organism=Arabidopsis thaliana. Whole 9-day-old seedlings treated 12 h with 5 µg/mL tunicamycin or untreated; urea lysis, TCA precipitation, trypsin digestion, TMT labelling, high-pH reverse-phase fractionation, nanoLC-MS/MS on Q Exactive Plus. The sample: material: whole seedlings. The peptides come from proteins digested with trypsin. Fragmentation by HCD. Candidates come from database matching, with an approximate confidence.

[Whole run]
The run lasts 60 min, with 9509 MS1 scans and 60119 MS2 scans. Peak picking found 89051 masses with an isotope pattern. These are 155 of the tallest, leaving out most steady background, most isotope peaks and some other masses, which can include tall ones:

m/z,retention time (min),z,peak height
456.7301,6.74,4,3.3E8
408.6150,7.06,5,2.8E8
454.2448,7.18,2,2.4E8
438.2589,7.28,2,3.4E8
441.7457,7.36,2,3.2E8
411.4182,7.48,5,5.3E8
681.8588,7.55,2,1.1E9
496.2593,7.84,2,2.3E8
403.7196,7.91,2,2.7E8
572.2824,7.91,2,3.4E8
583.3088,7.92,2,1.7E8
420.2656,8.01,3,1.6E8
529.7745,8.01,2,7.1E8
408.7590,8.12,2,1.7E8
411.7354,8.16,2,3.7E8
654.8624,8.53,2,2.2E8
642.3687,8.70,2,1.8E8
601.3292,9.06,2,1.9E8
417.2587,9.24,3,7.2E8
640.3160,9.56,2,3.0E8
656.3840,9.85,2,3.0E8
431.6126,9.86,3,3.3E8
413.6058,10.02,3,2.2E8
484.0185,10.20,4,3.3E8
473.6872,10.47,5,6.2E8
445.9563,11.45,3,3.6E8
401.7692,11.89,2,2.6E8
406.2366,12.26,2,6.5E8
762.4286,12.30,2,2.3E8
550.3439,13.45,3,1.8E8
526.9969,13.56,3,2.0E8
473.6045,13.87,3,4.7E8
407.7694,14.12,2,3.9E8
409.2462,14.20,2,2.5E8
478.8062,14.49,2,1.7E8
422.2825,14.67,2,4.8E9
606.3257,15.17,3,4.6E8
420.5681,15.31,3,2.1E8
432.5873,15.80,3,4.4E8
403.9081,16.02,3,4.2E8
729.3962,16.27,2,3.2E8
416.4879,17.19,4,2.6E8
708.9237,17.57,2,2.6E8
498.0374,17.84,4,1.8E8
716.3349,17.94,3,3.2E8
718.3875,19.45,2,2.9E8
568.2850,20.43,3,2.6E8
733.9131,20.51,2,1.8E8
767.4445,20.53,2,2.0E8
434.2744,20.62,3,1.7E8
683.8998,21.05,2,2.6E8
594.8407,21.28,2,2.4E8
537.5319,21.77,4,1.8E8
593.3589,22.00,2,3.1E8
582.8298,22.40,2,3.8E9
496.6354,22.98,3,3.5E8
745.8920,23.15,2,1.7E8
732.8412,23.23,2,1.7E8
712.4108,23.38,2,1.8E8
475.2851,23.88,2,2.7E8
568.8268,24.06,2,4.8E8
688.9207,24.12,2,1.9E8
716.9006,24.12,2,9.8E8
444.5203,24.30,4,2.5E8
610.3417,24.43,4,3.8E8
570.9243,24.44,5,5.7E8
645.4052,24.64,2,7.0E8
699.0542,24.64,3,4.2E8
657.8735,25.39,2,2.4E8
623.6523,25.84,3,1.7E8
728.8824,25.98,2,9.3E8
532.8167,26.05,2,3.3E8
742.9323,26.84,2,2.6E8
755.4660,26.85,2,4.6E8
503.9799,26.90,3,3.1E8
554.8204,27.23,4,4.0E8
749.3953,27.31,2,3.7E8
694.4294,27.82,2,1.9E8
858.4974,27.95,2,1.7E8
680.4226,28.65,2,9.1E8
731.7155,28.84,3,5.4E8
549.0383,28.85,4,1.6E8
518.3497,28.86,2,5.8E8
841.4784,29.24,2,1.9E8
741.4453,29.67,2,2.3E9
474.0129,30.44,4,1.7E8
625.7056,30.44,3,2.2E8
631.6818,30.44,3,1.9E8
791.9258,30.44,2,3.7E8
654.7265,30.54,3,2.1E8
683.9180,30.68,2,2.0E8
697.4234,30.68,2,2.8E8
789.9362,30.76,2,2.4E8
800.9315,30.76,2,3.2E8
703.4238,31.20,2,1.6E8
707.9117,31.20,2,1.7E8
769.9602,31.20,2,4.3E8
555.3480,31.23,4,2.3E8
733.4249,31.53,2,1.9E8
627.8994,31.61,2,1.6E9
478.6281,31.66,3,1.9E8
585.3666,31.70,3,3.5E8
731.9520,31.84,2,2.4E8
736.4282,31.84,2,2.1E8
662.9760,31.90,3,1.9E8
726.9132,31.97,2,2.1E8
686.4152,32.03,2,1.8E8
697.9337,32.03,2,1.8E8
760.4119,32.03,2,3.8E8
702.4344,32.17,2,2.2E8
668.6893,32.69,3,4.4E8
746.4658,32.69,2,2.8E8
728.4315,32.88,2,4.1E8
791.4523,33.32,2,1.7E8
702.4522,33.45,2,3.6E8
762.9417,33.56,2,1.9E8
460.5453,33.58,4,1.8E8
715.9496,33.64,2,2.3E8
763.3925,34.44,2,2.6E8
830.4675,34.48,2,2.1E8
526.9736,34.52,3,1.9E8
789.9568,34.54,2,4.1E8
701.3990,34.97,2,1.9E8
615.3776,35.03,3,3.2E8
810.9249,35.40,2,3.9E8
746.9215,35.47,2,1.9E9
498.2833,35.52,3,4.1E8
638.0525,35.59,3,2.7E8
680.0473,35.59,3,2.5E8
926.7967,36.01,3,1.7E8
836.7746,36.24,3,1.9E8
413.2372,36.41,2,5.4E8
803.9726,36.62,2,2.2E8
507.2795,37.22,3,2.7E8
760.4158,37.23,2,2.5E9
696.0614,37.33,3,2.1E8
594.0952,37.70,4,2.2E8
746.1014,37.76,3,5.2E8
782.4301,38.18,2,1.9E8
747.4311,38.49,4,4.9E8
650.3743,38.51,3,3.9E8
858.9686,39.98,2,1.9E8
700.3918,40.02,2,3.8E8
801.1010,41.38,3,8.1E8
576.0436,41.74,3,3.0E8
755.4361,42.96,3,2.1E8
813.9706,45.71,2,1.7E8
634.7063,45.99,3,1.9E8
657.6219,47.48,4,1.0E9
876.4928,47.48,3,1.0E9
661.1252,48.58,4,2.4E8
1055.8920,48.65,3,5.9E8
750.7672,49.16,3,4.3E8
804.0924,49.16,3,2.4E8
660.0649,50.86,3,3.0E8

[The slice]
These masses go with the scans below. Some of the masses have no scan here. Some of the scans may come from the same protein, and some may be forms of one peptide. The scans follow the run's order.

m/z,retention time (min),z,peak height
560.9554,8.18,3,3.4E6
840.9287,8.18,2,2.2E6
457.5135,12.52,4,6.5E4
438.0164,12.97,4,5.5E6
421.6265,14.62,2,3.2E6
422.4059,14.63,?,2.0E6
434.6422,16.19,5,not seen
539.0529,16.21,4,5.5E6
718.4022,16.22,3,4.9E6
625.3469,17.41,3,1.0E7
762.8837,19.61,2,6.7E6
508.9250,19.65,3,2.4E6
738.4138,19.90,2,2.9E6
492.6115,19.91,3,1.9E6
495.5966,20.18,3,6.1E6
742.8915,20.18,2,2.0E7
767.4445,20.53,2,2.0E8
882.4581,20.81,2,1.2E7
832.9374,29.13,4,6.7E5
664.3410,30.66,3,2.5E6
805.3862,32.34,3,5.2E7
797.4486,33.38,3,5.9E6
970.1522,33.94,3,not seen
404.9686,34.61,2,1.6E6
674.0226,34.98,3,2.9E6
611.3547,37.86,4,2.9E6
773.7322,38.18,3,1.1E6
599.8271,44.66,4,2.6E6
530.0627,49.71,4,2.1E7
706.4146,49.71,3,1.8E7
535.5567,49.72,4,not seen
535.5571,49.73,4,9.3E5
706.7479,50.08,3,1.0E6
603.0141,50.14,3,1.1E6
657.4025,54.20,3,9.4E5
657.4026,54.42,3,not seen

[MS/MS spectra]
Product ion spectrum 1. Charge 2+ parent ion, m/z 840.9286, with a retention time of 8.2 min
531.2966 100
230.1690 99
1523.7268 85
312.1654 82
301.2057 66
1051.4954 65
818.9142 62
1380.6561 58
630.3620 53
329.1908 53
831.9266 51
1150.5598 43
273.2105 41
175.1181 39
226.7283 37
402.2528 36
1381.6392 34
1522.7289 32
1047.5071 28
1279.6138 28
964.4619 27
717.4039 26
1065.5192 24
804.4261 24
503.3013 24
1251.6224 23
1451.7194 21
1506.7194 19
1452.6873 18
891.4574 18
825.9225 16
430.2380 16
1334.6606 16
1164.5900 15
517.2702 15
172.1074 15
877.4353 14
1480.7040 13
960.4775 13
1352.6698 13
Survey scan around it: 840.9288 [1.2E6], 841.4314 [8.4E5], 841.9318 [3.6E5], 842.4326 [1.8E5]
Ion assignments:
175.1181,y1
329.1908,y3
430.2380,y4
517.2702,y5
877.4353,y9
964.4619,y10
1051.4954,y11
1150.5598,y12
1279.6138,y13
1380.6561,y14
301.2057,b1
402.2528,b2
531.2966,b3
630.3620,b4
804.4261,b6
891.4574,b7
1065.5192,b9
1164.5900,b10
1251.6224,b11
1352.6698,b12
312.1654,y3-NH3
960.4775,b8-H2O
1047.5071,b9-H2O
1334.6606,b12-H2O
273.2105,a1
503.3013,a3
831.9266,precursor-H2O²⁺
230.1690,tag ion
1381.6392,y14 isotope
Peptide: [+229.1629]-ATEVSSSSSVSTPGR
Confidence: near certain, 99%
From: hypothetical protein (AN1_LOCUS6189, A0A654EN28)

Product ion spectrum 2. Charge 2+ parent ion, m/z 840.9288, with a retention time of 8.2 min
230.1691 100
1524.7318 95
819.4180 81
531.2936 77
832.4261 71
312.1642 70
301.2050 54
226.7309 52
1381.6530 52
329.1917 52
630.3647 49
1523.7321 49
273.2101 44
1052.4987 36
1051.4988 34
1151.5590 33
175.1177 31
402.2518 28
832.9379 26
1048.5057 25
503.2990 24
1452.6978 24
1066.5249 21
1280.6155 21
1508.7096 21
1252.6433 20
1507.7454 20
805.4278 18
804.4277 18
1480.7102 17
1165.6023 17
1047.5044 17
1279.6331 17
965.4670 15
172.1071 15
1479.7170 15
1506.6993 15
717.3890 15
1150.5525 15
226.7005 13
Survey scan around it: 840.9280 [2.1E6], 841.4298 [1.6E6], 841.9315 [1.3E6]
The same precursor as scan 1 and at about the same time. Recurring here: that scan's b3, b4, b6, y1, y3, y11, y12 and y13.
Ion assignments:
175.1177,y1
329.1917,y3
1051.4988,y11
1150.5525,y12
1279.6331,y13
301.2050,b1
402.2518,b2
531.2936,b3
630.3647,b4
717.3890,b5
804.4277,b6
1506.6993,b14
312.1642,y3-NH3
1047.5044,b9-H2O
273.2101,a1
503.2990,a3
832.4261,precursor-NH3²⁺
230.1691,tag ion
805.4278,b6 isotope
832.9379,precursor-NH3²⁺ isotope
1052.4987,y11 isotope
1280.6155,y13 isotope
Peptide: [+229.1629]-ATEVSSSSSVSTPGR
Confidence: near certain, 99%
From: hypothetical protein (AN1_LOCUS6189, A0A654EN28)

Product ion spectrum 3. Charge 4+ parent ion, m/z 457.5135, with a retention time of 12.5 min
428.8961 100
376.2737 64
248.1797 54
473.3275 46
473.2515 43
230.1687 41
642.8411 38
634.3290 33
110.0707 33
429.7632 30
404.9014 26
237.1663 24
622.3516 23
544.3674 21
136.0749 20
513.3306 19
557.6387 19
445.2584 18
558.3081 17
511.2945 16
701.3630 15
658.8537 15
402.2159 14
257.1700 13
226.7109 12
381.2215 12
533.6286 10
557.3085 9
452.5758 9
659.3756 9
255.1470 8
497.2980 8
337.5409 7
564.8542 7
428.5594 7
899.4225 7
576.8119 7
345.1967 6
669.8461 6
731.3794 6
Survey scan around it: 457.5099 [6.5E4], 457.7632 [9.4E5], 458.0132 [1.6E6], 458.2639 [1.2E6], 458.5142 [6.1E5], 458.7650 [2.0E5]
Ion assignments: no assignments
Peptide: none found

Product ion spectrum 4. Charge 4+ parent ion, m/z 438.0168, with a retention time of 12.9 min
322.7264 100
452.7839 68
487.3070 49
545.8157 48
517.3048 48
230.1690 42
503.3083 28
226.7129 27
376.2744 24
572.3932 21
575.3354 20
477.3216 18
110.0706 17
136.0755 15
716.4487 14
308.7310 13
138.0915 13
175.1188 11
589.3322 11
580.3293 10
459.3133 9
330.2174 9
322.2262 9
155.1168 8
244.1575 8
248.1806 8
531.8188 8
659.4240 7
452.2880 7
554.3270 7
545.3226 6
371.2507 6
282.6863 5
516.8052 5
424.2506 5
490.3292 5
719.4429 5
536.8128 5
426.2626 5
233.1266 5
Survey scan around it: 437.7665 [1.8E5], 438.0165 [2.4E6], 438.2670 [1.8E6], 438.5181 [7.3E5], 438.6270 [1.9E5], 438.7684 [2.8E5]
Ion assignments:
376.2744,y1
459.3133,y2
572.3932,y3
659.4240,y4
330.2174,y4²⁺
716.4487,y5
322.7264,b2²⁺
371.2507,b3²⁺
452.7839,b4²⁺
517.3048,b5²⁺
545.8157,b6²⁺
589.3322,b7²⁺
536.8128,b6-H2O²⁺
580.3293,b7-H2O²⁺
136.0755,Y immonium
230.1690,tag ion
Peptide: [+229.1629]-GK[+229.1629]PYEGSIT[-18.0106]K[+229.1629]
Confidence: toss-up, 45%
Not ruled out: [+229.1629]-GK[+229.1629]PYEGS[-18.0106]ITK[+229.1629] - long shot, 35%
Too few site-determining ions to place the modification firmly.
From: Aminomethyltransferase, mitochondrial (GDCST, O65396), if the peptide is right

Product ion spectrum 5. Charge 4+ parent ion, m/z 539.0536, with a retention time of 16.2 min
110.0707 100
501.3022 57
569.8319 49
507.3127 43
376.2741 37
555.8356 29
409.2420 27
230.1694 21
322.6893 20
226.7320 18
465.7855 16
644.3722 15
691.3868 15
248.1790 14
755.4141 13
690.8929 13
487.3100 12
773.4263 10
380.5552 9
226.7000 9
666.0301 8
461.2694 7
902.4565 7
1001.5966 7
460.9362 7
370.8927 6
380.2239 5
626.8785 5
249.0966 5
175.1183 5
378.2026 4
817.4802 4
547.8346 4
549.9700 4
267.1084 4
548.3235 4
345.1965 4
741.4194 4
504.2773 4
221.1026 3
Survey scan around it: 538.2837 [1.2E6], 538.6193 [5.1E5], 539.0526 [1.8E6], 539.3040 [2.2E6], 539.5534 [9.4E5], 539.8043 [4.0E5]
Ion assignments:
376.2741,y1
507.3127,y2
644.3722,y3
322.6893,y3²⁺
902.4565,y5
345.1965,b1
817.4802,b3
409.2420,b3²⁺
465.7855,b4²⁺
1001.5966,b5
501.3022,b5²⁺
569.8319,b6²⁺
380.2239,b6³⁺
690.8929,b8²⁺
460.9362,b8³⁺
755.4141,b9²⁺
378.2026,y4-H2O²⁺
249.0966,int(EH-H2O)
267.1084,int(EH)
110.0707,H immonium
230.1694,tag ion
461.2694,b8³⁺ isotope
691.3868,b8²⁺ isotope
Peptide: [+229.1629]-DK[+229.1629]DLAHIEEHMK[+229.1629]
Confidence: near certain, 99%
From: Aminomethyltransferase, mitochondrial (GDCST, O65396)

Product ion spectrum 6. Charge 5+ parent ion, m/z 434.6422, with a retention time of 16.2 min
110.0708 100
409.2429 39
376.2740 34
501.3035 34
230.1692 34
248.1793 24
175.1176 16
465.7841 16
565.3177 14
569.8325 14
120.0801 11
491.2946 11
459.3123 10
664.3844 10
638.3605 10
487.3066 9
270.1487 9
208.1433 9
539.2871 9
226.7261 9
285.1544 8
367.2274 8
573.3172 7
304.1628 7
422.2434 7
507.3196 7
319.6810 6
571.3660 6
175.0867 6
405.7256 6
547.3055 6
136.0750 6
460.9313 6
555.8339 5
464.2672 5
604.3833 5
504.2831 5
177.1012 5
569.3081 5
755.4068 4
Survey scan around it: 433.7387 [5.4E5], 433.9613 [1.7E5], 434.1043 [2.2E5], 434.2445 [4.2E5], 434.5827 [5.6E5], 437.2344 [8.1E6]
Relative to scan 5, the neutral mass is about 15.99 Da heavier. The peaks in common include scan 5's b3²⁺, b4²⁺, b5²⁺, b6²⁺, b8³⁺ and y1.
Ion assignments:
376.2740,y1
409.2429,b3²⁺
465.7841,b4²⁺
501.3035,b5²⁺
569.8325,b6²⁺
460.9313,b8³⁺
459.3123,y2-CH4SO
110.0708,H immonium
230.1692,tag ion
Peptide: [+229.1629]-DK[+229.1629]DLAHIEEHM[+15.9949]K[+229.1629]
Confidence: near certain, 98%
From: Aminomethyltransferase, mitochondrial (GDCST, O65396)

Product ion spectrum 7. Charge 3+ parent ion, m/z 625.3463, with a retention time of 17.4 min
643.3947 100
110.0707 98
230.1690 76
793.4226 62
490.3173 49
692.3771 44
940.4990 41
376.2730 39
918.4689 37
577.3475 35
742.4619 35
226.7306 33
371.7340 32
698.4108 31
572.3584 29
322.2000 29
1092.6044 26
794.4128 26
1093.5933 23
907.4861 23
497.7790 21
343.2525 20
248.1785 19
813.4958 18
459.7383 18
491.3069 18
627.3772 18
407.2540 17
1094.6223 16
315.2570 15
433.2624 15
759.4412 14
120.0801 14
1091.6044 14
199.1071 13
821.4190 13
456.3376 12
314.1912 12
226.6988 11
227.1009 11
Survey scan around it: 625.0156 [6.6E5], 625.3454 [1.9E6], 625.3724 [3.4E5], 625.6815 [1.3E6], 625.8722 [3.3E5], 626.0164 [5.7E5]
Ion assignments:
376.2730,y1
490.3173,y3
627.3772,y4
314.1912,y4²⁺
698.4108,y5
793.4226,b5
940.4990,b6
110.0707,H immonium
120.0801,F immonium
230.1690,tag ion
794.4128,b5 isotope
Peptide: [+229.1629]-TALYDFHVAHGGK[+229.1629]
Confidence: near certain, 99%
From: Aminomethyltransferase, mitochondrial (GDCST, O65396)

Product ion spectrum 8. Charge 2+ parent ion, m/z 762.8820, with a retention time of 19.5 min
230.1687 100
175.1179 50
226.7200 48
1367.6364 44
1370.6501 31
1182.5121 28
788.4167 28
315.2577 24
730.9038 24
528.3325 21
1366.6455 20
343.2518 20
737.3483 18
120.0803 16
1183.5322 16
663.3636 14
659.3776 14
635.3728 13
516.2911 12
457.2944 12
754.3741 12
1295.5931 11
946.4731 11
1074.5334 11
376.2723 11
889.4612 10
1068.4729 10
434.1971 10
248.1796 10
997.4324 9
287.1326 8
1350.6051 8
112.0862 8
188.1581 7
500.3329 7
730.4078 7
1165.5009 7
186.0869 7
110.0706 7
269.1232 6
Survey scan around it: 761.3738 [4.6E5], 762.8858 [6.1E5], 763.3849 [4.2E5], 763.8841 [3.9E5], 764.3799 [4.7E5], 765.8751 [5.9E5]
Ion assignments:
175.1179,y1
737.3483,y6
997.4324,y8
1068.4729,y9
1182.5121,y10
343.2518,b1
457.2944,b2
528.3325,b3
659.3776,b4
788.4167,b5
889.4612,b6
946.4731,b7
1074.5334,b8
287.1326,y2-NH3
434.1971,y3-NH3
1165.5009,y10-NH3
315.2577,a1
500.3329,a3
754.3741,precursor-NH3²⁺
186.0869,int(NA)
112.0862,R-NH3 immonium
120.0803,F immonium
230.1687,tag ion
1183.5322,y10 isotope
Peptide: [+229.1629]-INAMETGQFER
Confidence: near certain, 99%
From: Iron-sulfur cluster assembly SufBD family protein ABCI8, chloroplastic (ABCI8, Q9ZS97)

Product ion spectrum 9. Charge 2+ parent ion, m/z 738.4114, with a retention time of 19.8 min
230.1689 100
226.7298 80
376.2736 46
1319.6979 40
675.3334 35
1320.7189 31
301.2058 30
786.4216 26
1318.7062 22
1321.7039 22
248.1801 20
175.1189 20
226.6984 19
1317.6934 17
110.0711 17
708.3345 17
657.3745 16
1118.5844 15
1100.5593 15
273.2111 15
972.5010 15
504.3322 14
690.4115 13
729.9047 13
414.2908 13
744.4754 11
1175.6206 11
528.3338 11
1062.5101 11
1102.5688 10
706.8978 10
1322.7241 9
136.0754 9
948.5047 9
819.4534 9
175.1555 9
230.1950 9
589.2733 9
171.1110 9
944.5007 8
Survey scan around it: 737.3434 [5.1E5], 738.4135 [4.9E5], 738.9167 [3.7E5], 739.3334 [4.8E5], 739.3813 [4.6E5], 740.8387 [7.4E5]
Ion assignments:
376.2736,y1
504.3322,y2
690.4115,y3
819.4534,y4
948.5047,y5
1175.6206,y7
301.2058,b1
414.2908,b2
528.3338,b3
657.3745,b4
786.4216,b5
972.5010,b6
1100.5593,b7
273.2111,a1
944.5007,a6
729.9047,precursor-NH3²⁺
230.1689,tag ion
Peptide: [+229.1629]-ALNEEWQK[+229.1629]
Confidence: near certain, 99%
From: a variant or close relative of Eukaryotic translation initiation factor 3 subunit B (TIF3B1, Q9C5Z1)

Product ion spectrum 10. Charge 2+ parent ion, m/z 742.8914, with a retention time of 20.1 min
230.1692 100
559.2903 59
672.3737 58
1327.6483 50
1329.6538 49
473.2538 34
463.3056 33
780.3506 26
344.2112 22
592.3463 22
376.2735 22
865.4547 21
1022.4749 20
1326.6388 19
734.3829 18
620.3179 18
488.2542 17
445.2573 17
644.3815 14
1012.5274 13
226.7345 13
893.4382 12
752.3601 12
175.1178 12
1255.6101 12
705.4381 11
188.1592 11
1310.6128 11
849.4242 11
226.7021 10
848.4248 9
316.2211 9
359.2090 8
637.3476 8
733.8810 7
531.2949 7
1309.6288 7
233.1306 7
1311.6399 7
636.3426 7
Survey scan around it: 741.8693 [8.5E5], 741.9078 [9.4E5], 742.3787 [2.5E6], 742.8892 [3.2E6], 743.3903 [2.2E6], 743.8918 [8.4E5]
Ion assignments:
376.2735,y1
463.3056,y2
592.3463,y3
865.4547,y5
1012.5274,y6
344.2112,b1
473.2538,b2
620.3179,b3
780.3506,b4
893.4382,b5
1022.4749,b6
445.2573,a2
752.3601,a4
733.8810,precursor-H2O²⁺
734.3829,precursor-NH3²⁺
230.1692,tag ion
Peptide: [+229.1629]-NEFC[+57.0215]LESK[+229.1629]
Confidence: near certain, 99%
From: Ras-related protein RABA2c (RABA2C, Q96283) (or a close relative)

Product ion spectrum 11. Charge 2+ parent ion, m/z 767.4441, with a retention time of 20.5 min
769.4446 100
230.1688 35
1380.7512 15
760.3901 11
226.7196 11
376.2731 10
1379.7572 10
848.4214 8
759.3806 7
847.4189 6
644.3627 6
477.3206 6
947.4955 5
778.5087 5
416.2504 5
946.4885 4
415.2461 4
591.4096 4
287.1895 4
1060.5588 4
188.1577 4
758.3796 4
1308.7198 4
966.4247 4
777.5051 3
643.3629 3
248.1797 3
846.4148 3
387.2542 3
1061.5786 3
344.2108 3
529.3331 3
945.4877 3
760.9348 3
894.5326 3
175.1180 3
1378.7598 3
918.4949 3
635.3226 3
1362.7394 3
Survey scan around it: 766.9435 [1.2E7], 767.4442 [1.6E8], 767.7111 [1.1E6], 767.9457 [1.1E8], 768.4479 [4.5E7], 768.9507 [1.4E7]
Ion assignments:
376.2731,y1
477.3206,y2
287.1895,b1
344.2108,b2
415.2461,b3
643.3629,b5
758.3796,b6
387.2542,a3
230.1688,tag ion
Peptide: [+229.1629]-GGAIDDSVITK[+229.1629]
Confidence: very likely, 90%
From: Aminomethyltransferase, mitochondrial (GDCST, O65396)

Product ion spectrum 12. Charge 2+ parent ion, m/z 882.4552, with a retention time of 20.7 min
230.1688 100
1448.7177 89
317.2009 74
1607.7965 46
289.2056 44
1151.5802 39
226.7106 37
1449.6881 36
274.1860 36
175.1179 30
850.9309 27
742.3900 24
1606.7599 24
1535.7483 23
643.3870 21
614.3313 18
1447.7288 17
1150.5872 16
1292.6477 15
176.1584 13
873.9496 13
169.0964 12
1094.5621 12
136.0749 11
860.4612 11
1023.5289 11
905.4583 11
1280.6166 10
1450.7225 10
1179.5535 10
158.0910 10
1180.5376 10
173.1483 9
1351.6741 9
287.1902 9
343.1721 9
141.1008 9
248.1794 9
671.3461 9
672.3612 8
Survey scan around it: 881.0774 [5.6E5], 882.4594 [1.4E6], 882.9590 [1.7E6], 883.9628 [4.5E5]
Ion assignments:
175.1179,y1
643.3870,y6
1150.5872,y11
1447.7288,y14
317.2009,b1
614.3313,b4
671.3461,b5
742.3900,b6
905.4583,b7
158.0910,y1-NH3
343.1721,y3-NH3
289.2056,a1
873.9496,precursor-NH3²⁺
136.0749,Y immonium
230.1688,tag ion
Peptide: [+229.1629]-SPAEGAYSEGLLNAR
Confidence: near certain, 99%
From: hypothetical protein (AN1_LOCUS6189, A0A654EN28)

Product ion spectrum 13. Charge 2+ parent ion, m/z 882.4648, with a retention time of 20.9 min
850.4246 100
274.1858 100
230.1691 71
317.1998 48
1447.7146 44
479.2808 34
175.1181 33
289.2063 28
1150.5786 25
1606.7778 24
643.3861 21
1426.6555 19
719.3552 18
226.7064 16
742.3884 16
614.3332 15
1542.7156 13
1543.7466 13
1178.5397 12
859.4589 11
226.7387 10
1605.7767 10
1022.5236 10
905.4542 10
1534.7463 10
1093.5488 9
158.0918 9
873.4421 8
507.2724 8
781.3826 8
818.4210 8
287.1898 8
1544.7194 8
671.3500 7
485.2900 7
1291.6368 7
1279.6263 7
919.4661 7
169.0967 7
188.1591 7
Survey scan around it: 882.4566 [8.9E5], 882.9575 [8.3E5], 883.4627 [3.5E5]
The same precursor as scan 12 and at about the same time. Recurring here: that scan's b4, b5, b6, b7, y1, y6, y11 and y14.
Ion assignments:
175.1181,y1
643.3861,y6
859.4589,y8
1022.5236,y9
1093.5488,y10
1150.5786,y11
1279.6263,y12
1447.7146,y14
317.1998,b1
485.2900,b3
614.3332,b4
671.3500,b5
742.3884,b6
905.4542,b7
1178.5397,b10
1291.6368,b11
158.0918,y1-NH3
289.2063,a1
873.4421,precursor-H2O²⁺
230.1691,tag ion
Peptide: [+229.1629]-SPAEGAYSEGLLNAR
Confidence: very likely, 90%
From: hypothetical protein (AN1_LOCUS6189, A0A654EN28)

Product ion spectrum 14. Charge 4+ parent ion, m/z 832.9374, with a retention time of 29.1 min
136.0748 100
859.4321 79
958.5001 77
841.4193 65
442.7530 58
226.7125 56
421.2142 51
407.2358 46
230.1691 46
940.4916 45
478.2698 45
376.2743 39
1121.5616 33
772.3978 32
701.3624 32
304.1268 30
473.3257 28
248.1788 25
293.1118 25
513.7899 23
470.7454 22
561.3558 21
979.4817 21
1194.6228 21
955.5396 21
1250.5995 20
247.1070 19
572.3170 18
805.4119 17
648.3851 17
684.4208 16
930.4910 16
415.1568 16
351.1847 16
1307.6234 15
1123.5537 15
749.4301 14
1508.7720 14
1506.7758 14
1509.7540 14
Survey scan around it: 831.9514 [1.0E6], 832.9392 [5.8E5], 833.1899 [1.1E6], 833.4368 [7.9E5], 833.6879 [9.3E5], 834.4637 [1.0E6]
Ion assignments:
376.2743,y1
561.3558,y4
648.3851,y5
749.4301,y6
979.4817,y8
684.4208,b5
955.5396,b8
1194.6228,b11-NH3
230.1691,tag ion
Peptide: [+229.1629]-ALAAQEAAAANSAIPGQGTTINVDDTSGGAK[+229.1629]
Confidence: toss-up, 60%
From: Ras-related protein RABA2c (RABA2C, Q96283), if the peptide is right

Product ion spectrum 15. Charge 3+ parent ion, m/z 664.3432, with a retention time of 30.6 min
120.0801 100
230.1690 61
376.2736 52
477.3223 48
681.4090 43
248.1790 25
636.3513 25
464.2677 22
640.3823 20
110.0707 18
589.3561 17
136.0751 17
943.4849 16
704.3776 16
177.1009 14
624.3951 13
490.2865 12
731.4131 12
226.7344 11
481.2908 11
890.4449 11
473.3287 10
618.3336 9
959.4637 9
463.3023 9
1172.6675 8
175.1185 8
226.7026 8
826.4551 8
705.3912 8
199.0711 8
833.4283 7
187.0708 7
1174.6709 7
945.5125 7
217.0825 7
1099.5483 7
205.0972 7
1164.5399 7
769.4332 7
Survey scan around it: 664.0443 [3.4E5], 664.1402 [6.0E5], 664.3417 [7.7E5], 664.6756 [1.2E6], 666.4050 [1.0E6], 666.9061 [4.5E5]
Ion assignments:
376.2736,y1
477.3223,y2
624.3951,y3
681.4090,y4
490.2865,b2
589.3561,b3
704.3776,b4
833.4283,b5
890.4449,b6
640.3823,b4-CH4SO
769.4332,b5-CH4SO
826.4551,b6-CH4SO
959.4637,b7-H2O
1099.5483,b9-CH4SO
177.1009,int(GF-CO)
187.0708,int(EG)
199.0711,int(SE-H2O)
205.0972,int(GF)
217.0825,int(SE)
120.0801,F immonium
230.1690,tag ion
705.3912,b4 isotope
Peptide: [+229.1629]-M[+15.9949]IVDEGSEGFGFTK[+229.1629]
Confidence: near certain, 99%
From: hypothetical protein (AN1_LOCUS6189, A0A654EN28)

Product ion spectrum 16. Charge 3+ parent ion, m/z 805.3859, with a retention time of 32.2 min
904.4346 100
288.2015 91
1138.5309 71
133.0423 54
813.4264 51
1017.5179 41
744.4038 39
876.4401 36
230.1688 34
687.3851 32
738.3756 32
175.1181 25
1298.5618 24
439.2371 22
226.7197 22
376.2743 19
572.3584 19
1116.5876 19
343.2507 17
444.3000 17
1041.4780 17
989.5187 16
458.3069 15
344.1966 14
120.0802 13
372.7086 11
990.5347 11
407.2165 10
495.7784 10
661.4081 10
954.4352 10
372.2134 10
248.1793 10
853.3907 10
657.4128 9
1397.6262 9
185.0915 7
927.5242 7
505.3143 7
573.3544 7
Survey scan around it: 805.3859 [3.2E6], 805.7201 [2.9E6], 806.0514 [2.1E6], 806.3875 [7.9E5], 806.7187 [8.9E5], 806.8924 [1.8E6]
Ion assignments:
175.1181,y1
288.2015,y2
738.3756,y6
1041.4780,y9
1138.5309,y10
1298.5618,y11
1397.6262,y12
343.2507,b1
444.3000,b2
572.3584,b3
687.3851,b4
744.4038,b5
904.4346,b6
1017.5179,b7
1116.5876,b8
876.4401,a6
989.5187,a7
185.0915,int(PS)
120.0802,F immonium
133.0423,C(cam) immonium
230.1688,tag ion
573.3544,b3 isotope
990.5347,a7 isotope
Peptide: [+229.1629]-LTQDGC[+57.0215]IVC[+57.0215]PSTDSTFDLR
Confidence: near certain, 99%
From: hypothetical protein (AN1_LOCUS6189, A0A654EN28)

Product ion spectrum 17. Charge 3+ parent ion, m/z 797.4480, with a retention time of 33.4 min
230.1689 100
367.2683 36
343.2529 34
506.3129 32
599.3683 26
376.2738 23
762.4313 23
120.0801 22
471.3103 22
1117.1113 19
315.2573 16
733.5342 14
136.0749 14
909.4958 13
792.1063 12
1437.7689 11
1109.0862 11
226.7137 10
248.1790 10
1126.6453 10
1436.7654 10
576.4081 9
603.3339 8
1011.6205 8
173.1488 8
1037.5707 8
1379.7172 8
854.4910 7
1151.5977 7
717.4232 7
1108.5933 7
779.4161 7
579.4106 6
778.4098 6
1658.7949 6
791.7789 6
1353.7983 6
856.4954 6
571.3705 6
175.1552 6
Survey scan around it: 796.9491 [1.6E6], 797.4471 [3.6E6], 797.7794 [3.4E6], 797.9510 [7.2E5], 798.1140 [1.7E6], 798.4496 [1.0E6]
Ion assignments:
376.2738,y1
733.5342,y2
367.2683,y2²⁺
1011.6205,y4
506.3129,y4²⁺
1126.6453,y5
343.2529,b1
471.3103,b2
599.3683,b3
762.4313,b4
909.4958,b5
1151.5977,b7
1379.7172,b9
315.2573,a1
571.3705,a3
120.0801,F immonium
136.0749,Y immonium
230.1689,tag ion
Peptide: [+229.1629]-LQQYFQNLDYDK[+229.1629]K[+229.1629]
Confidence: near certain, 99%
From: Iron-sulfur cluster assembly SufBD family protein ABCI8, chloroplastic (ABCI8, Q9ZS97)

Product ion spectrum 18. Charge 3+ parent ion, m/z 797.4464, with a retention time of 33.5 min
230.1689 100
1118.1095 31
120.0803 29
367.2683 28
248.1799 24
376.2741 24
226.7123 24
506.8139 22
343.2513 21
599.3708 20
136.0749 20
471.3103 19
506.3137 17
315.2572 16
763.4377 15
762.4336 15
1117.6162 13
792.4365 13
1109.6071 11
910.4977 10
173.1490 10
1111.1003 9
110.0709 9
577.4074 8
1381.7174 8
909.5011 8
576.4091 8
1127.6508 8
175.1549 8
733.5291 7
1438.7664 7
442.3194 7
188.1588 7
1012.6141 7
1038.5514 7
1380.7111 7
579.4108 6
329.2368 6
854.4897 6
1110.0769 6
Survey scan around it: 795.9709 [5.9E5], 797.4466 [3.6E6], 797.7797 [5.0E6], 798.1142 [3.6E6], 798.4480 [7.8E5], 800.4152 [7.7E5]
Same precursor as scan 17 and at about the same time. Recurring here: that scan's b2, b3, b4, b5, y1, y2, y2²⁺ and y4²⁺.
Ion assignments:
376.2741,y1
733.5291,y2
367.2683,y2²⁺
506.3137,y4²⁺
343.2513,b1
471.3103,b2
599.3708,b3
762.4336,b4
909.5011,b5
1109.6071,y5-NH3
315.2572,a1
120.0803,F immonium
136.0749,Y immonium
230.1689,tag ion
Peptide: [+229.1629]-LQQYFQNLDYDK[+229.1629]K[+229.1629]
Confidence: near certain, 99%
From: Iron-sulfur cluster assembly SufBD family protein ABCI8, chloroplastic (ABCI8, Q9ZS97)

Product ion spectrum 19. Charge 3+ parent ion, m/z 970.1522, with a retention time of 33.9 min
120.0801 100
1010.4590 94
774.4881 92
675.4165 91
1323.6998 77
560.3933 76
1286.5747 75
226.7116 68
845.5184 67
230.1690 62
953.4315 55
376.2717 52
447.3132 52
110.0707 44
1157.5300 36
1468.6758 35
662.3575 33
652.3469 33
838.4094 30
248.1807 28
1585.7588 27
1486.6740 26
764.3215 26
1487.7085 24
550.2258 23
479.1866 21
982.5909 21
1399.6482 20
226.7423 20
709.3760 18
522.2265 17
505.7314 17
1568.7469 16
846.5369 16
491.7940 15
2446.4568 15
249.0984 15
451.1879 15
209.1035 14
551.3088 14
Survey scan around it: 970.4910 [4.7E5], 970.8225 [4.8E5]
Ion assignments:
376.2717,y1
447.3132,y2
560.3933,y3
675.4165,y4
774.4881,y5
845.5184,y6
982.5909,y7
491.7940,y7²⁺
1323.6998,y10
662.3575,y10²⁺
551.3088,b3
652.3469,b4
709.3760,b5
838.4094,b6
953.4315,b7
1010.4590,b8
1157.5300,b9
1286.5747,b10
1399.6482,b11
1486.6740,b12
1585.7588,b13
1468.6758,b12-H2O
209.1035,int(HA)
479.1866,int(PDEH)
550.2258,int(PDEHA)
110.0707,H immonium
120.0801,F immonium
230.1690,tag ion
Peptide: [+229.1629]-TGYTGEDGFEISVPDEHAVDLAK[+229.1629]
Confidence: near certain, 99%
From: Aminomethyltransferase, mitochondrial (GDCST, O65396)

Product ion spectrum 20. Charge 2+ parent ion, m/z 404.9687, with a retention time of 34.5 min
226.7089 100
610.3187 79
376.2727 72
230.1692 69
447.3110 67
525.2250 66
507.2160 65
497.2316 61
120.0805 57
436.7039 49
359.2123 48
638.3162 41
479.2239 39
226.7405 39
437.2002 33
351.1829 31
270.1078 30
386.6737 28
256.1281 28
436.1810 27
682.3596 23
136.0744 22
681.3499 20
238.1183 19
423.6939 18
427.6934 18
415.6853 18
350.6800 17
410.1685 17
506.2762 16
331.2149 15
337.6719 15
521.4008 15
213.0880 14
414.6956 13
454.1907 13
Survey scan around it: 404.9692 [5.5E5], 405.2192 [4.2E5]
Ion assignments: no assignments
Peptide: none found

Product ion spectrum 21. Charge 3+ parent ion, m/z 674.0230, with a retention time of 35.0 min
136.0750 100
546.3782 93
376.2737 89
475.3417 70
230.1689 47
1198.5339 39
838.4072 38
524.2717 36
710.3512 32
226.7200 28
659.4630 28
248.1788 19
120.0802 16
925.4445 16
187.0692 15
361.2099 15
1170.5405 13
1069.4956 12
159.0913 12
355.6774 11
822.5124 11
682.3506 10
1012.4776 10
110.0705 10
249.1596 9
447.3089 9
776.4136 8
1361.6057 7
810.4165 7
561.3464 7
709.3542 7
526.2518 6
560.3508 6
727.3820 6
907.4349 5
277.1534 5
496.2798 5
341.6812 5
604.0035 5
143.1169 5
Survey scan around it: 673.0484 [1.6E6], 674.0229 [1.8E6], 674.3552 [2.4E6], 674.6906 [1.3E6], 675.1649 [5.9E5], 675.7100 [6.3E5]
Ion assignments:
376.2737,y1
475.3417,y2
546.3782,y3
659.4630,y4
361.2099,b1
524.2717,b2
710.3512,b3
838.4072,b4
925.4445,b5
1012.4776,b6
1069.4956,b7
1198.5339,b8
1361.6057,b9
907.4349,b5-H2O
496.2798,a2
682.3506,a3
810.4165,a4
1170.5405,a8
187.0692,int(GE)
249.1596,int(YL-CO)
277.1534,int(YL)
136.0750,Y immonium
159.0913,W immonium
230.1689,tag ion
Peptide: [+229.1629]-MYWQSSGEYLAVK[+229.1629]
Confidence: near certain, 99%
From: Eukaryotic translation initiation factor 3 subunit B (TIF3B1, Q9C5Z1)

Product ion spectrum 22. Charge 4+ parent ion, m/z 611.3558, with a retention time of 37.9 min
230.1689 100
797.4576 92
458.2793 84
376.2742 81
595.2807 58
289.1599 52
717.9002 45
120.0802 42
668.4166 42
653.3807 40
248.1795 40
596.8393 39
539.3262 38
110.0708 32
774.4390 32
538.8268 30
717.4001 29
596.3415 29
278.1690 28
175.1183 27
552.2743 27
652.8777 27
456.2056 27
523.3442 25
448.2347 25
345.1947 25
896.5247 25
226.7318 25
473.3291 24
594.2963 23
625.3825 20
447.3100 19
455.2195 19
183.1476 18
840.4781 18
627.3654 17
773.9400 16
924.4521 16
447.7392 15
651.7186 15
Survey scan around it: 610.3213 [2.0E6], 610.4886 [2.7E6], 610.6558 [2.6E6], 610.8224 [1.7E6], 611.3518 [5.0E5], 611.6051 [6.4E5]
Ion assignments:
376.2742,y1
538.8268,y5²⁺
596.3415,y6²⁺
652.8777,y7²⁺
717.4001,y8²⁺
773.9400,y9²⁺
345.1947,b1
458.2793,b2
668.4166,b4
797.4576,b5
896.5247,b6
230.1689,tag ion
539.3262,y5²⁺ isotope
596.8393,y6²⁺ isotope
653.3807,y7²⁺ isotope
717.9002,y8²⁺ isotope
Peptide: [+229.1629]-DIPIEVLELDNK[+229.1629]NDK[+229.1629]
Confidence: near certain, 99%
From: Eukaryotic translation initiation factor 3 subunit B (TIF3B1, Q9C5Z1)

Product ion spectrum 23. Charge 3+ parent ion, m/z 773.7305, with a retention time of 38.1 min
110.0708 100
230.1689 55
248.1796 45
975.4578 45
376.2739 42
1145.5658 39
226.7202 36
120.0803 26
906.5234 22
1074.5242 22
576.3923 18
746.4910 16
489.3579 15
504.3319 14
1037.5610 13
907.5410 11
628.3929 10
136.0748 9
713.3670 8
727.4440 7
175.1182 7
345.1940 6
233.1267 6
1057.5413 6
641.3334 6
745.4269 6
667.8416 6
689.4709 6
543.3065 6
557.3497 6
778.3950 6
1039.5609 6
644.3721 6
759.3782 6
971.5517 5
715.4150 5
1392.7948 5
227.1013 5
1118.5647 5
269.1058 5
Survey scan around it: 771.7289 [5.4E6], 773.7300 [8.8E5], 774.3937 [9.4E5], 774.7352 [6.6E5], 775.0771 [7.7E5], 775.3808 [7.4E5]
Ion assignments:
376.2739,y1
489.3579,y2
576.3923,y3
689.4709,y4
746.4910,y5
906.5234,y6
1037.5610,y7
713.3670,b5
975.4578,b7
1074.5242,b8
1145.5658,b9
269.1058,int(HM)
110.0708,H immonium
120.0803,F immonium
230.1689,tag ion
907.5410,y6 isotope
Peptide: [+229.1629]-EN[-17.0265]GSLFDVAHMC[+57.0215]GLSLK[+229.1629]
Confidence: likely, 70%
From: Aminomethyltransferase, mitochondrial (GDCST, O65396), if the peptide is right

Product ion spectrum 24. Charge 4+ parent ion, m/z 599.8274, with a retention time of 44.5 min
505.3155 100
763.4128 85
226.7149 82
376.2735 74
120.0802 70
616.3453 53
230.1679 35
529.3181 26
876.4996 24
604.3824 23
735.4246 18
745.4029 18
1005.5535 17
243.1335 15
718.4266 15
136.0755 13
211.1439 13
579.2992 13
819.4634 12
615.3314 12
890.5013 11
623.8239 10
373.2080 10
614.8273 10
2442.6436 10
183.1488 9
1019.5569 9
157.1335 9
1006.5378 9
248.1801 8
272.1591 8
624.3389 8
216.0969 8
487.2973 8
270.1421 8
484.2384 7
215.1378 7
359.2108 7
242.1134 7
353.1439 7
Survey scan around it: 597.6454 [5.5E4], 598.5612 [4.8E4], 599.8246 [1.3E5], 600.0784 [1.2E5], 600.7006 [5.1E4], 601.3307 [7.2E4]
Ion assignments:
376.2735,y1
505.3155,y2
604.3824,y3
718.4266,y4
819.4634,y5
890.5013,y6
1019.5569,y7
359.2108,b1
529.3181,b3
616.3453,b4
763.4128,b5
876.4996,b6
1005.5535,b7
487.2973,y2-H2O
745.4029,b5-H2O
735.4246,a5
215.1378,int(LE-CO)
216.0969,int(TN)
243.1335,int(LE)
272.1591,int(SAL)
373.2080,int(TSAL)
120.0802,F immonium
230.1679,tag ion
Peptide: [+229.1629]-EGLSFLETSALEATNVEK[+229.1629]
Confidence: near certain, 99%
From: Ras-related protein RABA2c (RABA2C, Q96283) (or a close relative)

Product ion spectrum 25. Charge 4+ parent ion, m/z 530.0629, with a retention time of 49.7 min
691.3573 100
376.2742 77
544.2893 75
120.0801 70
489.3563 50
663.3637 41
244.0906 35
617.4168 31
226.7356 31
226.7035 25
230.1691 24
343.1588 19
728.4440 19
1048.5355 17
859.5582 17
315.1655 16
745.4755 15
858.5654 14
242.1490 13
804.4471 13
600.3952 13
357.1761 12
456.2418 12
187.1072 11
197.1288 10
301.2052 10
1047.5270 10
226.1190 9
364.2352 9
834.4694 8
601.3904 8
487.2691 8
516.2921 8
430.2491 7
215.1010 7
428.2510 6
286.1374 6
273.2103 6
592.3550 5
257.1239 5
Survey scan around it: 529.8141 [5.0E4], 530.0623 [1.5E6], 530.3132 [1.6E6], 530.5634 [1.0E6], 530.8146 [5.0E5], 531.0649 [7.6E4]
Ion assignments:
376.2742,y1
489.3563,y2
617.4168,y3
745.4755,y4
858.5654,y5
301.2052,b1
430.2491,b2
487.2691,b3
544.2893,b4
691.3573,b5
804.4471,b6
1047.5270,b9
600.3952,y3-NH3
728.4440,y4-NH3
273.2103,a1
516.2921,a4
663.3637,a5
187.1072,int(DV-CO)
215.1010,int(DV)
242.1490,int(LQ)
244.0906,int(EGG)
257.1239,int(QQ)
286.1374,int(ADV)
343.1588,int(GADV)
357.1761,int(LGAD)
120.0801,F immonium
230.1691,tag ion
601.3904,y3-NH3 isotope
Peptide: [+229.1629]-AEGGFLGADVILQQLK[+229.1629]
Confidence: near certain, 99%
From: Aminomethyltransferase, mitochondrial (GDCST, O65396)

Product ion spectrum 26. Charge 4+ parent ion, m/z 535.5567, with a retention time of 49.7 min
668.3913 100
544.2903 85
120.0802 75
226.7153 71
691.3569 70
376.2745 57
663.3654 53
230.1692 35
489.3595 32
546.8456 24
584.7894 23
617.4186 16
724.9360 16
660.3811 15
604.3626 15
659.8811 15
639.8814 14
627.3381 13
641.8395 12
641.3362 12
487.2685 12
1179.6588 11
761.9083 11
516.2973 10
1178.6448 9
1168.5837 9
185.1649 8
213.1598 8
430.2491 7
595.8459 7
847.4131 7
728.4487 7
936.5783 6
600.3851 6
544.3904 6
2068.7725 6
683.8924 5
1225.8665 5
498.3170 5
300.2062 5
Against scan 25, this peptide measures about 21.98 Da heavier. The peaks in common include that scan's b2, b3, b4, b5, y1, y2 and y3.
Ion assignments:
376.2745,y1
489.3595,y2
617.4186,y3
604.3626,y8²⁺
639.8814,y9²⁺
668.3913,y10²⁺
724.9360,y11²⁺
430.2491,b2
487.2685,b3
544.2903,b4
691.3569,b5
1168.5837,b10
600.3851,y3-NH3
728.4487,y4-NH3
595.8459,y8-NH3²⁺
659.8811,y10-NH3²⁺
516.2973,a4
663.3654,a5
185.1649,int(VI-CO)
213.1598,int(VI)
120.0802,F immonium
230.1692,tag ion
660.3811,y10-NH3²⁺ isotope
Peptide: [+229.1629]-AEGGFLGADVILQQLK[+229.1629] with a sodium ion in place of a proton (+21.982 Da) (unlocalised)
Confidence: very likely, 90%
From: Aminomethyltransferase, mitochondrial (GDCST, O65396)

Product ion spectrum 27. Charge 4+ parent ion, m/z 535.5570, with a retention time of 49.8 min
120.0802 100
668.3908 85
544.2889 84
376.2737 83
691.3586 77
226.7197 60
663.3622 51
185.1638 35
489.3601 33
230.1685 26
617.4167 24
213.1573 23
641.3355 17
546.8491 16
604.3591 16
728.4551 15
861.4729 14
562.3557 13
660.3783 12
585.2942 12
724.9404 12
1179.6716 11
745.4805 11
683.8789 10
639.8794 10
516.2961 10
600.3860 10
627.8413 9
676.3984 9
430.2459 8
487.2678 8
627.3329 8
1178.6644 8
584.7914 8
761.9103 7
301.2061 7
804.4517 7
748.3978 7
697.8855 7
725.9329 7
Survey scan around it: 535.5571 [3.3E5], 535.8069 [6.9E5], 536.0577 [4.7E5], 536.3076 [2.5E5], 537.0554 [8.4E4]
Same precursor as scan 26 and at about the same time. Shared peaks include that scan's b5, y1, y2, y3, y8²⁺, y9²⁺, y10²⁺ and y11²⁺.
Ion assignments:
376.2737,y1
489.3601,y2
617.4167,y3
745.4805,y4
604.3591,y8²⁺
639.8794,y9²⁺
668.3908,y10²⁺
724.9404,y11²⁺
301.2061,b1
430.2459,b2
487.2678,b3
544.2889,b4
691.3586,b5
804.4517,b6
861.4729,b7
600.3860,y3-NH3
728.4551,y4-NH3
516.2961,a4
663.3622,a5
185.1638,int(VI-CO)
213.1573,int(VI)
120.0802,F immonium
230.1685,tag ion
Peptide: [+229.1629]-AEGGFLGADVILQQLK[+229.1629] + a sodium ion in place of a proton (+21.982 Da) (site open)
Confidence: very likely, 90%
From: Aminomethyltransferase, mitochondrial (GDCST, O65396)

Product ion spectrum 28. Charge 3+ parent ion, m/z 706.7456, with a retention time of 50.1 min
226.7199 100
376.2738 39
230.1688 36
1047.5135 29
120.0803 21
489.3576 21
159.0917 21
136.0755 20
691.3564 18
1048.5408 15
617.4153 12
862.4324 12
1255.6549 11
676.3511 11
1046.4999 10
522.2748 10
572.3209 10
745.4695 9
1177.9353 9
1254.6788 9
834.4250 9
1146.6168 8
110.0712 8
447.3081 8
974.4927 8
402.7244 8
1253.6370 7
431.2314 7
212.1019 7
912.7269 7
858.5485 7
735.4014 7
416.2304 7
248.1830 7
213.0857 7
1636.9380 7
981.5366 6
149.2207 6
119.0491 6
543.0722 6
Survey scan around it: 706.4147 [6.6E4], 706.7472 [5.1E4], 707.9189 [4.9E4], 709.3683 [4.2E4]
Ion assignments:
376.2738,y1
489.3576,y2
617.4153,y3
745.4695,y4
858.5485,y5
691.3564,b5
1047.5135,b9
120.0803,F immonium
230.1688,tag ion
Peptide: [+229.1629]-AEGGFLGADVILQQLK[+229.1629] selected as M+1
Confidence: near certain, 99%
From: Aminomethyltransferase, mitochondrial (GDCST, O65396)

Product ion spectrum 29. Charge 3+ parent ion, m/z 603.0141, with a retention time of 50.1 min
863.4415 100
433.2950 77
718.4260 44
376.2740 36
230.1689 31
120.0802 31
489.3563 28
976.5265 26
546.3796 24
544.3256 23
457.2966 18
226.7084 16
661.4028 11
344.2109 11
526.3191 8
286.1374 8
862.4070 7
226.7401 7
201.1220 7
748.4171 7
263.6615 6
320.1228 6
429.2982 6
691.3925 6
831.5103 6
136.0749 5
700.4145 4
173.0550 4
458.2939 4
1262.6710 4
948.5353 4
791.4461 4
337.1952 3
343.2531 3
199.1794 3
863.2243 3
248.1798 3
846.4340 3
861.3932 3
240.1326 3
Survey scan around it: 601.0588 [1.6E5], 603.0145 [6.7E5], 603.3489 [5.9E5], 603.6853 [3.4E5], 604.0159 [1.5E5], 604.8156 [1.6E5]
Ion assignments:
376.2740,y1
433.2950,y2
546.3796,y3
661.4028,y4
718.4260,y5
831.5103,y6
344.2109,b1
457.2966,b2
544.3256,b3
691.3925,b4
748.4171,b5
863.4415,b6
976.5265,b7
700.4145,y5-H2O
526.3191,b3-H2O
429.2982,a2
948.5353,a7
173.0550,int(GD)
201.1220,int(IS)
286.1374,int(GDL)
320.1228,int(FGD)
120.0802,F immonium
230.1689,tag ion
458.2939,b2 isotope
Peptide: [+229.1629]-NISFGDLLGDLGK[+229.1629]
Confidence: near certain, 99%
From: Uncharacterized aarF domain-containing protein kinase At1g71810, chloroplastic (At1g71810, Q94BU1)

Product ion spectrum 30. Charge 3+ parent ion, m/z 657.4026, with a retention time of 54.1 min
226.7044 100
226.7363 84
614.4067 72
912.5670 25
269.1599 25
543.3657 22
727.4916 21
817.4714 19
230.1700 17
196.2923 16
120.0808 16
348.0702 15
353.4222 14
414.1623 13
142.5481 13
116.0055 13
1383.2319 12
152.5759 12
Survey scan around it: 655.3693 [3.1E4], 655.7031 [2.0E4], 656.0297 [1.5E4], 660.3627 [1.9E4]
Ion assignments:
269.1599,y2
543.3657,b3
614.4067,b4
727.4916,b5
912.5670,b7
230.1700,tag ion
Peptide: [+229.1629]-SLLALQGPLAAPVLQHL
Confidence: very likely, 90%
From: Aminomethyltransferase, mitochondrial (GDCST, O65396)

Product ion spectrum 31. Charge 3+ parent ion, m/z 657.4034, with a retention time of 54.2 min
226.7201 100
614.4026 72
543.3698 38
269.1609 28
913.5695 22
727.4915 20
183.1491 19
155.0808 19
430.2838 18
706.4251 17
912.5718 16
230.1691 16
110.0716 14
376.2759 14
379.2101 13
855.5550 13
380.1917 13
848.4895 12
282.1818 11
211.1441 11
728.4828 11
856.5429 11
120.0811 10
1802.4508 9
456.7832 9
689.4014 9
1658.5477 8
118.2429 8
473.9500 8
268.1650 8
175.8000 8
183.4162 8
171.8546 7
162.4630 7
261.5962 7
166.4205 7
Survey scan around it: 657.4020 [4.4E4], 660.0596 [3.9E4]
The same precursor as scan 30 and at about the same time. Shared peaks include scan 30's b3, b4, b5, b7 and y2.
Ion assignments:
269.1609,y2
706.4251,y6
430.2838,b2
543.3698,b3
614.4026,b4
727.4915,b5
855.5550,b6
912.5718,b7
379.2101,y3-H2O
380.1917,y3-NH3
689.4014,y6-NH3
155.0808,int(GP)
183.1491,int(PL-CO)
211.1441,int(PL)
268.1650,int(GPL)
282.1818,int(PLA)
110.0716,H immonium
230.1691,tag ion
728.4828,b5 isotope
Peptide: [+229.1629]-SLLALQGPLAAPVLQHL
Confidence: near certain, 99%
From: Aminomethyltransferase, mitochondrial (GDCST, O65396)

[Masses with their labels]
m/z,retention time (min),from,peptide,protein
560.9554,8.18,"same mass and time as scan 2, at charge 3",[+229.1629]-ATEVSSSSSVSTPGR,hypothetical protein (A0A654EN28)
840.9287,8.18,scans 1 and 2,[+229.1629]-ATEVSSSSSVSTPGR,hypothetical protein (A0A654EN28)
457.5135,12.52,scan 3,unlabelled,-
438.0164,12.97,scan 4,[+229.1629]-GK[+229.1629]PYEGSIT[-18.0106]K[+229.1629] (only a guess),"GDCST, if the peptide is right"
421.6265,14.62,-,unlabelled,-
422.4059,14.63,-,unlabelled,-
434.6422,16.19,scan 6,[+229.1629]-DK[+229.1629]DLAHIEEHM[+15.9949]K[+229.1629],GDCST
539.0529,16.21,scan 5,[+229.1629]-DK[+229.1629]DLAHIEEHMK[+229.1629],GDCST
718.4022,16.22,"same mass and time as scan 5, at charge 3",[+229.1629]-DK[+229.1629]DLAHIEEHMK[+229.1629],GDCST
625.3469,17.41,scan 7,[+229.1629]-TALYDFHVAHGGK[+229.1629],GDCST
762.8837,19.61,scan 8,[+229.1629]-INAMETGQFER,ABCI8
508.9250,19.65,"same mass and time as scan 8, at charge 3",[+229.1629]-INAMETGQFER,ABCI8
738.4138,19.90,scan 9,[+229.1629]-ALNEEWQK[+229.1629],a variant or close relative of TIF3B1
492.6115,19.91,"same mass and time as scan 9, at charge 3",[+229.1629]-ALNEEWQK[+229.1629],a variant or close relative of TIF3B1
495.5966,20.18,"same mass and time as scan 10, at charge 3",[+229.1629]-NEFC[+57.0215]LESK[+229.1629],RABA2C (or a close relative)
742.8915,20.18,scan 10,[+229.1629]-NEFC[+57.0215]LESK[+229.1629],RABA2C (or a close relative)
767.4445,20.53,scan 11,[+229.1629]-GGAIDDSVITK[+229.1629],GDCST
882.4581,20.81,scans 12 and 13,[+229.1629]-SPAEGAYSEGLLNAR,hypothetical protein (A0A654EN28)
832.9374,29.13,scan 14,[+229.1629]-ALAAQEAAAANSAIPGQGTTINVDDTSGGAK[+229.1629] (uncertain),"RABA2C, if the peptide is right"
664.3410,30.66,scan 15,[+229.1629]-M[+15.9949]IVDEGSEGFGFTK[+229.1629],hypothetical protein (A0A654EN28)
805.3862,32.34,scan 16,[+229.1629]-LTQDGC[+57.0215]IVC[+57.0215]PSTDSTFDLR,hypothetical protein (A0A654EN28)
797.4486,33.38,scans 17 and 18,[+229.1629]-LQQYFQNLDYDK[+229.1629]K[+229.1629],ABCI8
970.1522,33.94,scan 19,[+229.1629]-TGYTGEDGFEISVPDEHAVDLAK[+229.1629],GDCST
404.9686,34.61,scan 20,unlabelled,-
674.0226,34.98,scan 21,[+229.1629]-MYWQSSGEYLAVK[+229.1629],TIF3B1
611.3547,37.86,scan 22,[+229.1629]-DIPIEVLELDNK[+229.1629]NDK[+229.1629],TIF3B1
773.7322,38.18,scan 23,[+229.1629]-EN[-17.0265]GSLFDVAHMC[+57.0215]GLSLK[+229.1629] (uncertain),"GDCST, if the peptide is right"
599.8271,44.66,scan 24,[+229.1629]-EGLSFLETSALEATNVEK[+229.1629],RABA2C (or a close relative)
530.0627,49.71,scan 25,[+229.1629]-AEGGFLGADVILQQLK[+229.1629],GDCST
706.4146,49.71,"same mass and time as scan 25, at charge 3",[+229.1629]-AEGGFLGADVILQQLK[+229.1629],GDCST
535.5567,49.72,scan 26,[+229.1629]-AEGGFLGADVILQQLK[+229.1629] with a sodium ion in place of a proton (+21.982 Da); the site is not settled,GDCST
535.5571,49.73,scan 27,[+229.1629]-AEGGFLGADVILQQLK[+229.1629] + a sodium ion in place of a proton (+21.982 Da) (site open),GDCST
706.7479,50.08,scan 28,[+229.1629]-AEGGFLGADVILQQLK[+229.1629] selected as M+1,GDCST
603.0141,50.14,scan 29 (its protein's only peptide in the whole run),[+229.1629]-NISFGDLLGDLGK[+229.1629],At1g71810 (rests on one peptide)
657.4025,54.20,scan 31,[+229.1629]-SLLALQGPLAAPVLQHL,GDCST
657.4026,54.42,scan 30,[+229.1629]-SLLALQGPLAAPVLQHL,GDCST

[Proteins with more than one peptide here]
- Scans 1, 2, 12, 13, 15 and 16: 4 peptides of hypothetical protein (AN1_LOCUS6189, A0A654EN28). These scans cover residues 65-79, 121-154 and 228-241 of its 287 residues.
- Scans 5, 6, 7, 11, 19, 25, 26, 27, 28, 30 and 31: 6 peptides of Aminomethyltransferase, mitochondrial (GDCST, O65396). These scans cover residues 39-51, 127-137, 153-164, 182-198, 226-248 and 303-318 of its 408 residues. Scans 4 and 23 may belong here too.
- Scans 8, 17 and 18: 2 peptides of Iron-sulfur cluster assembly SufBD family protein ABCI8, chloroplastic (ABCI8, Q9ZS97). These scans cover residues 81-93 and 288-298 of its 557 residues.
- Scans 9, 21 and 22: 3 peptides of Eukaryotic translation initiation factor 3 subunit B (TIF3B1, Q9C5Z1) or of its close relatives.
- Scans 10 and 24: 2 peptides of Ras-related protein RABA2c (RABA2C, Q96283). These scans cover residues 35-42 and 147-164 of its 217 residues. Each could also come from a close relative. Scan 14 may belong here too.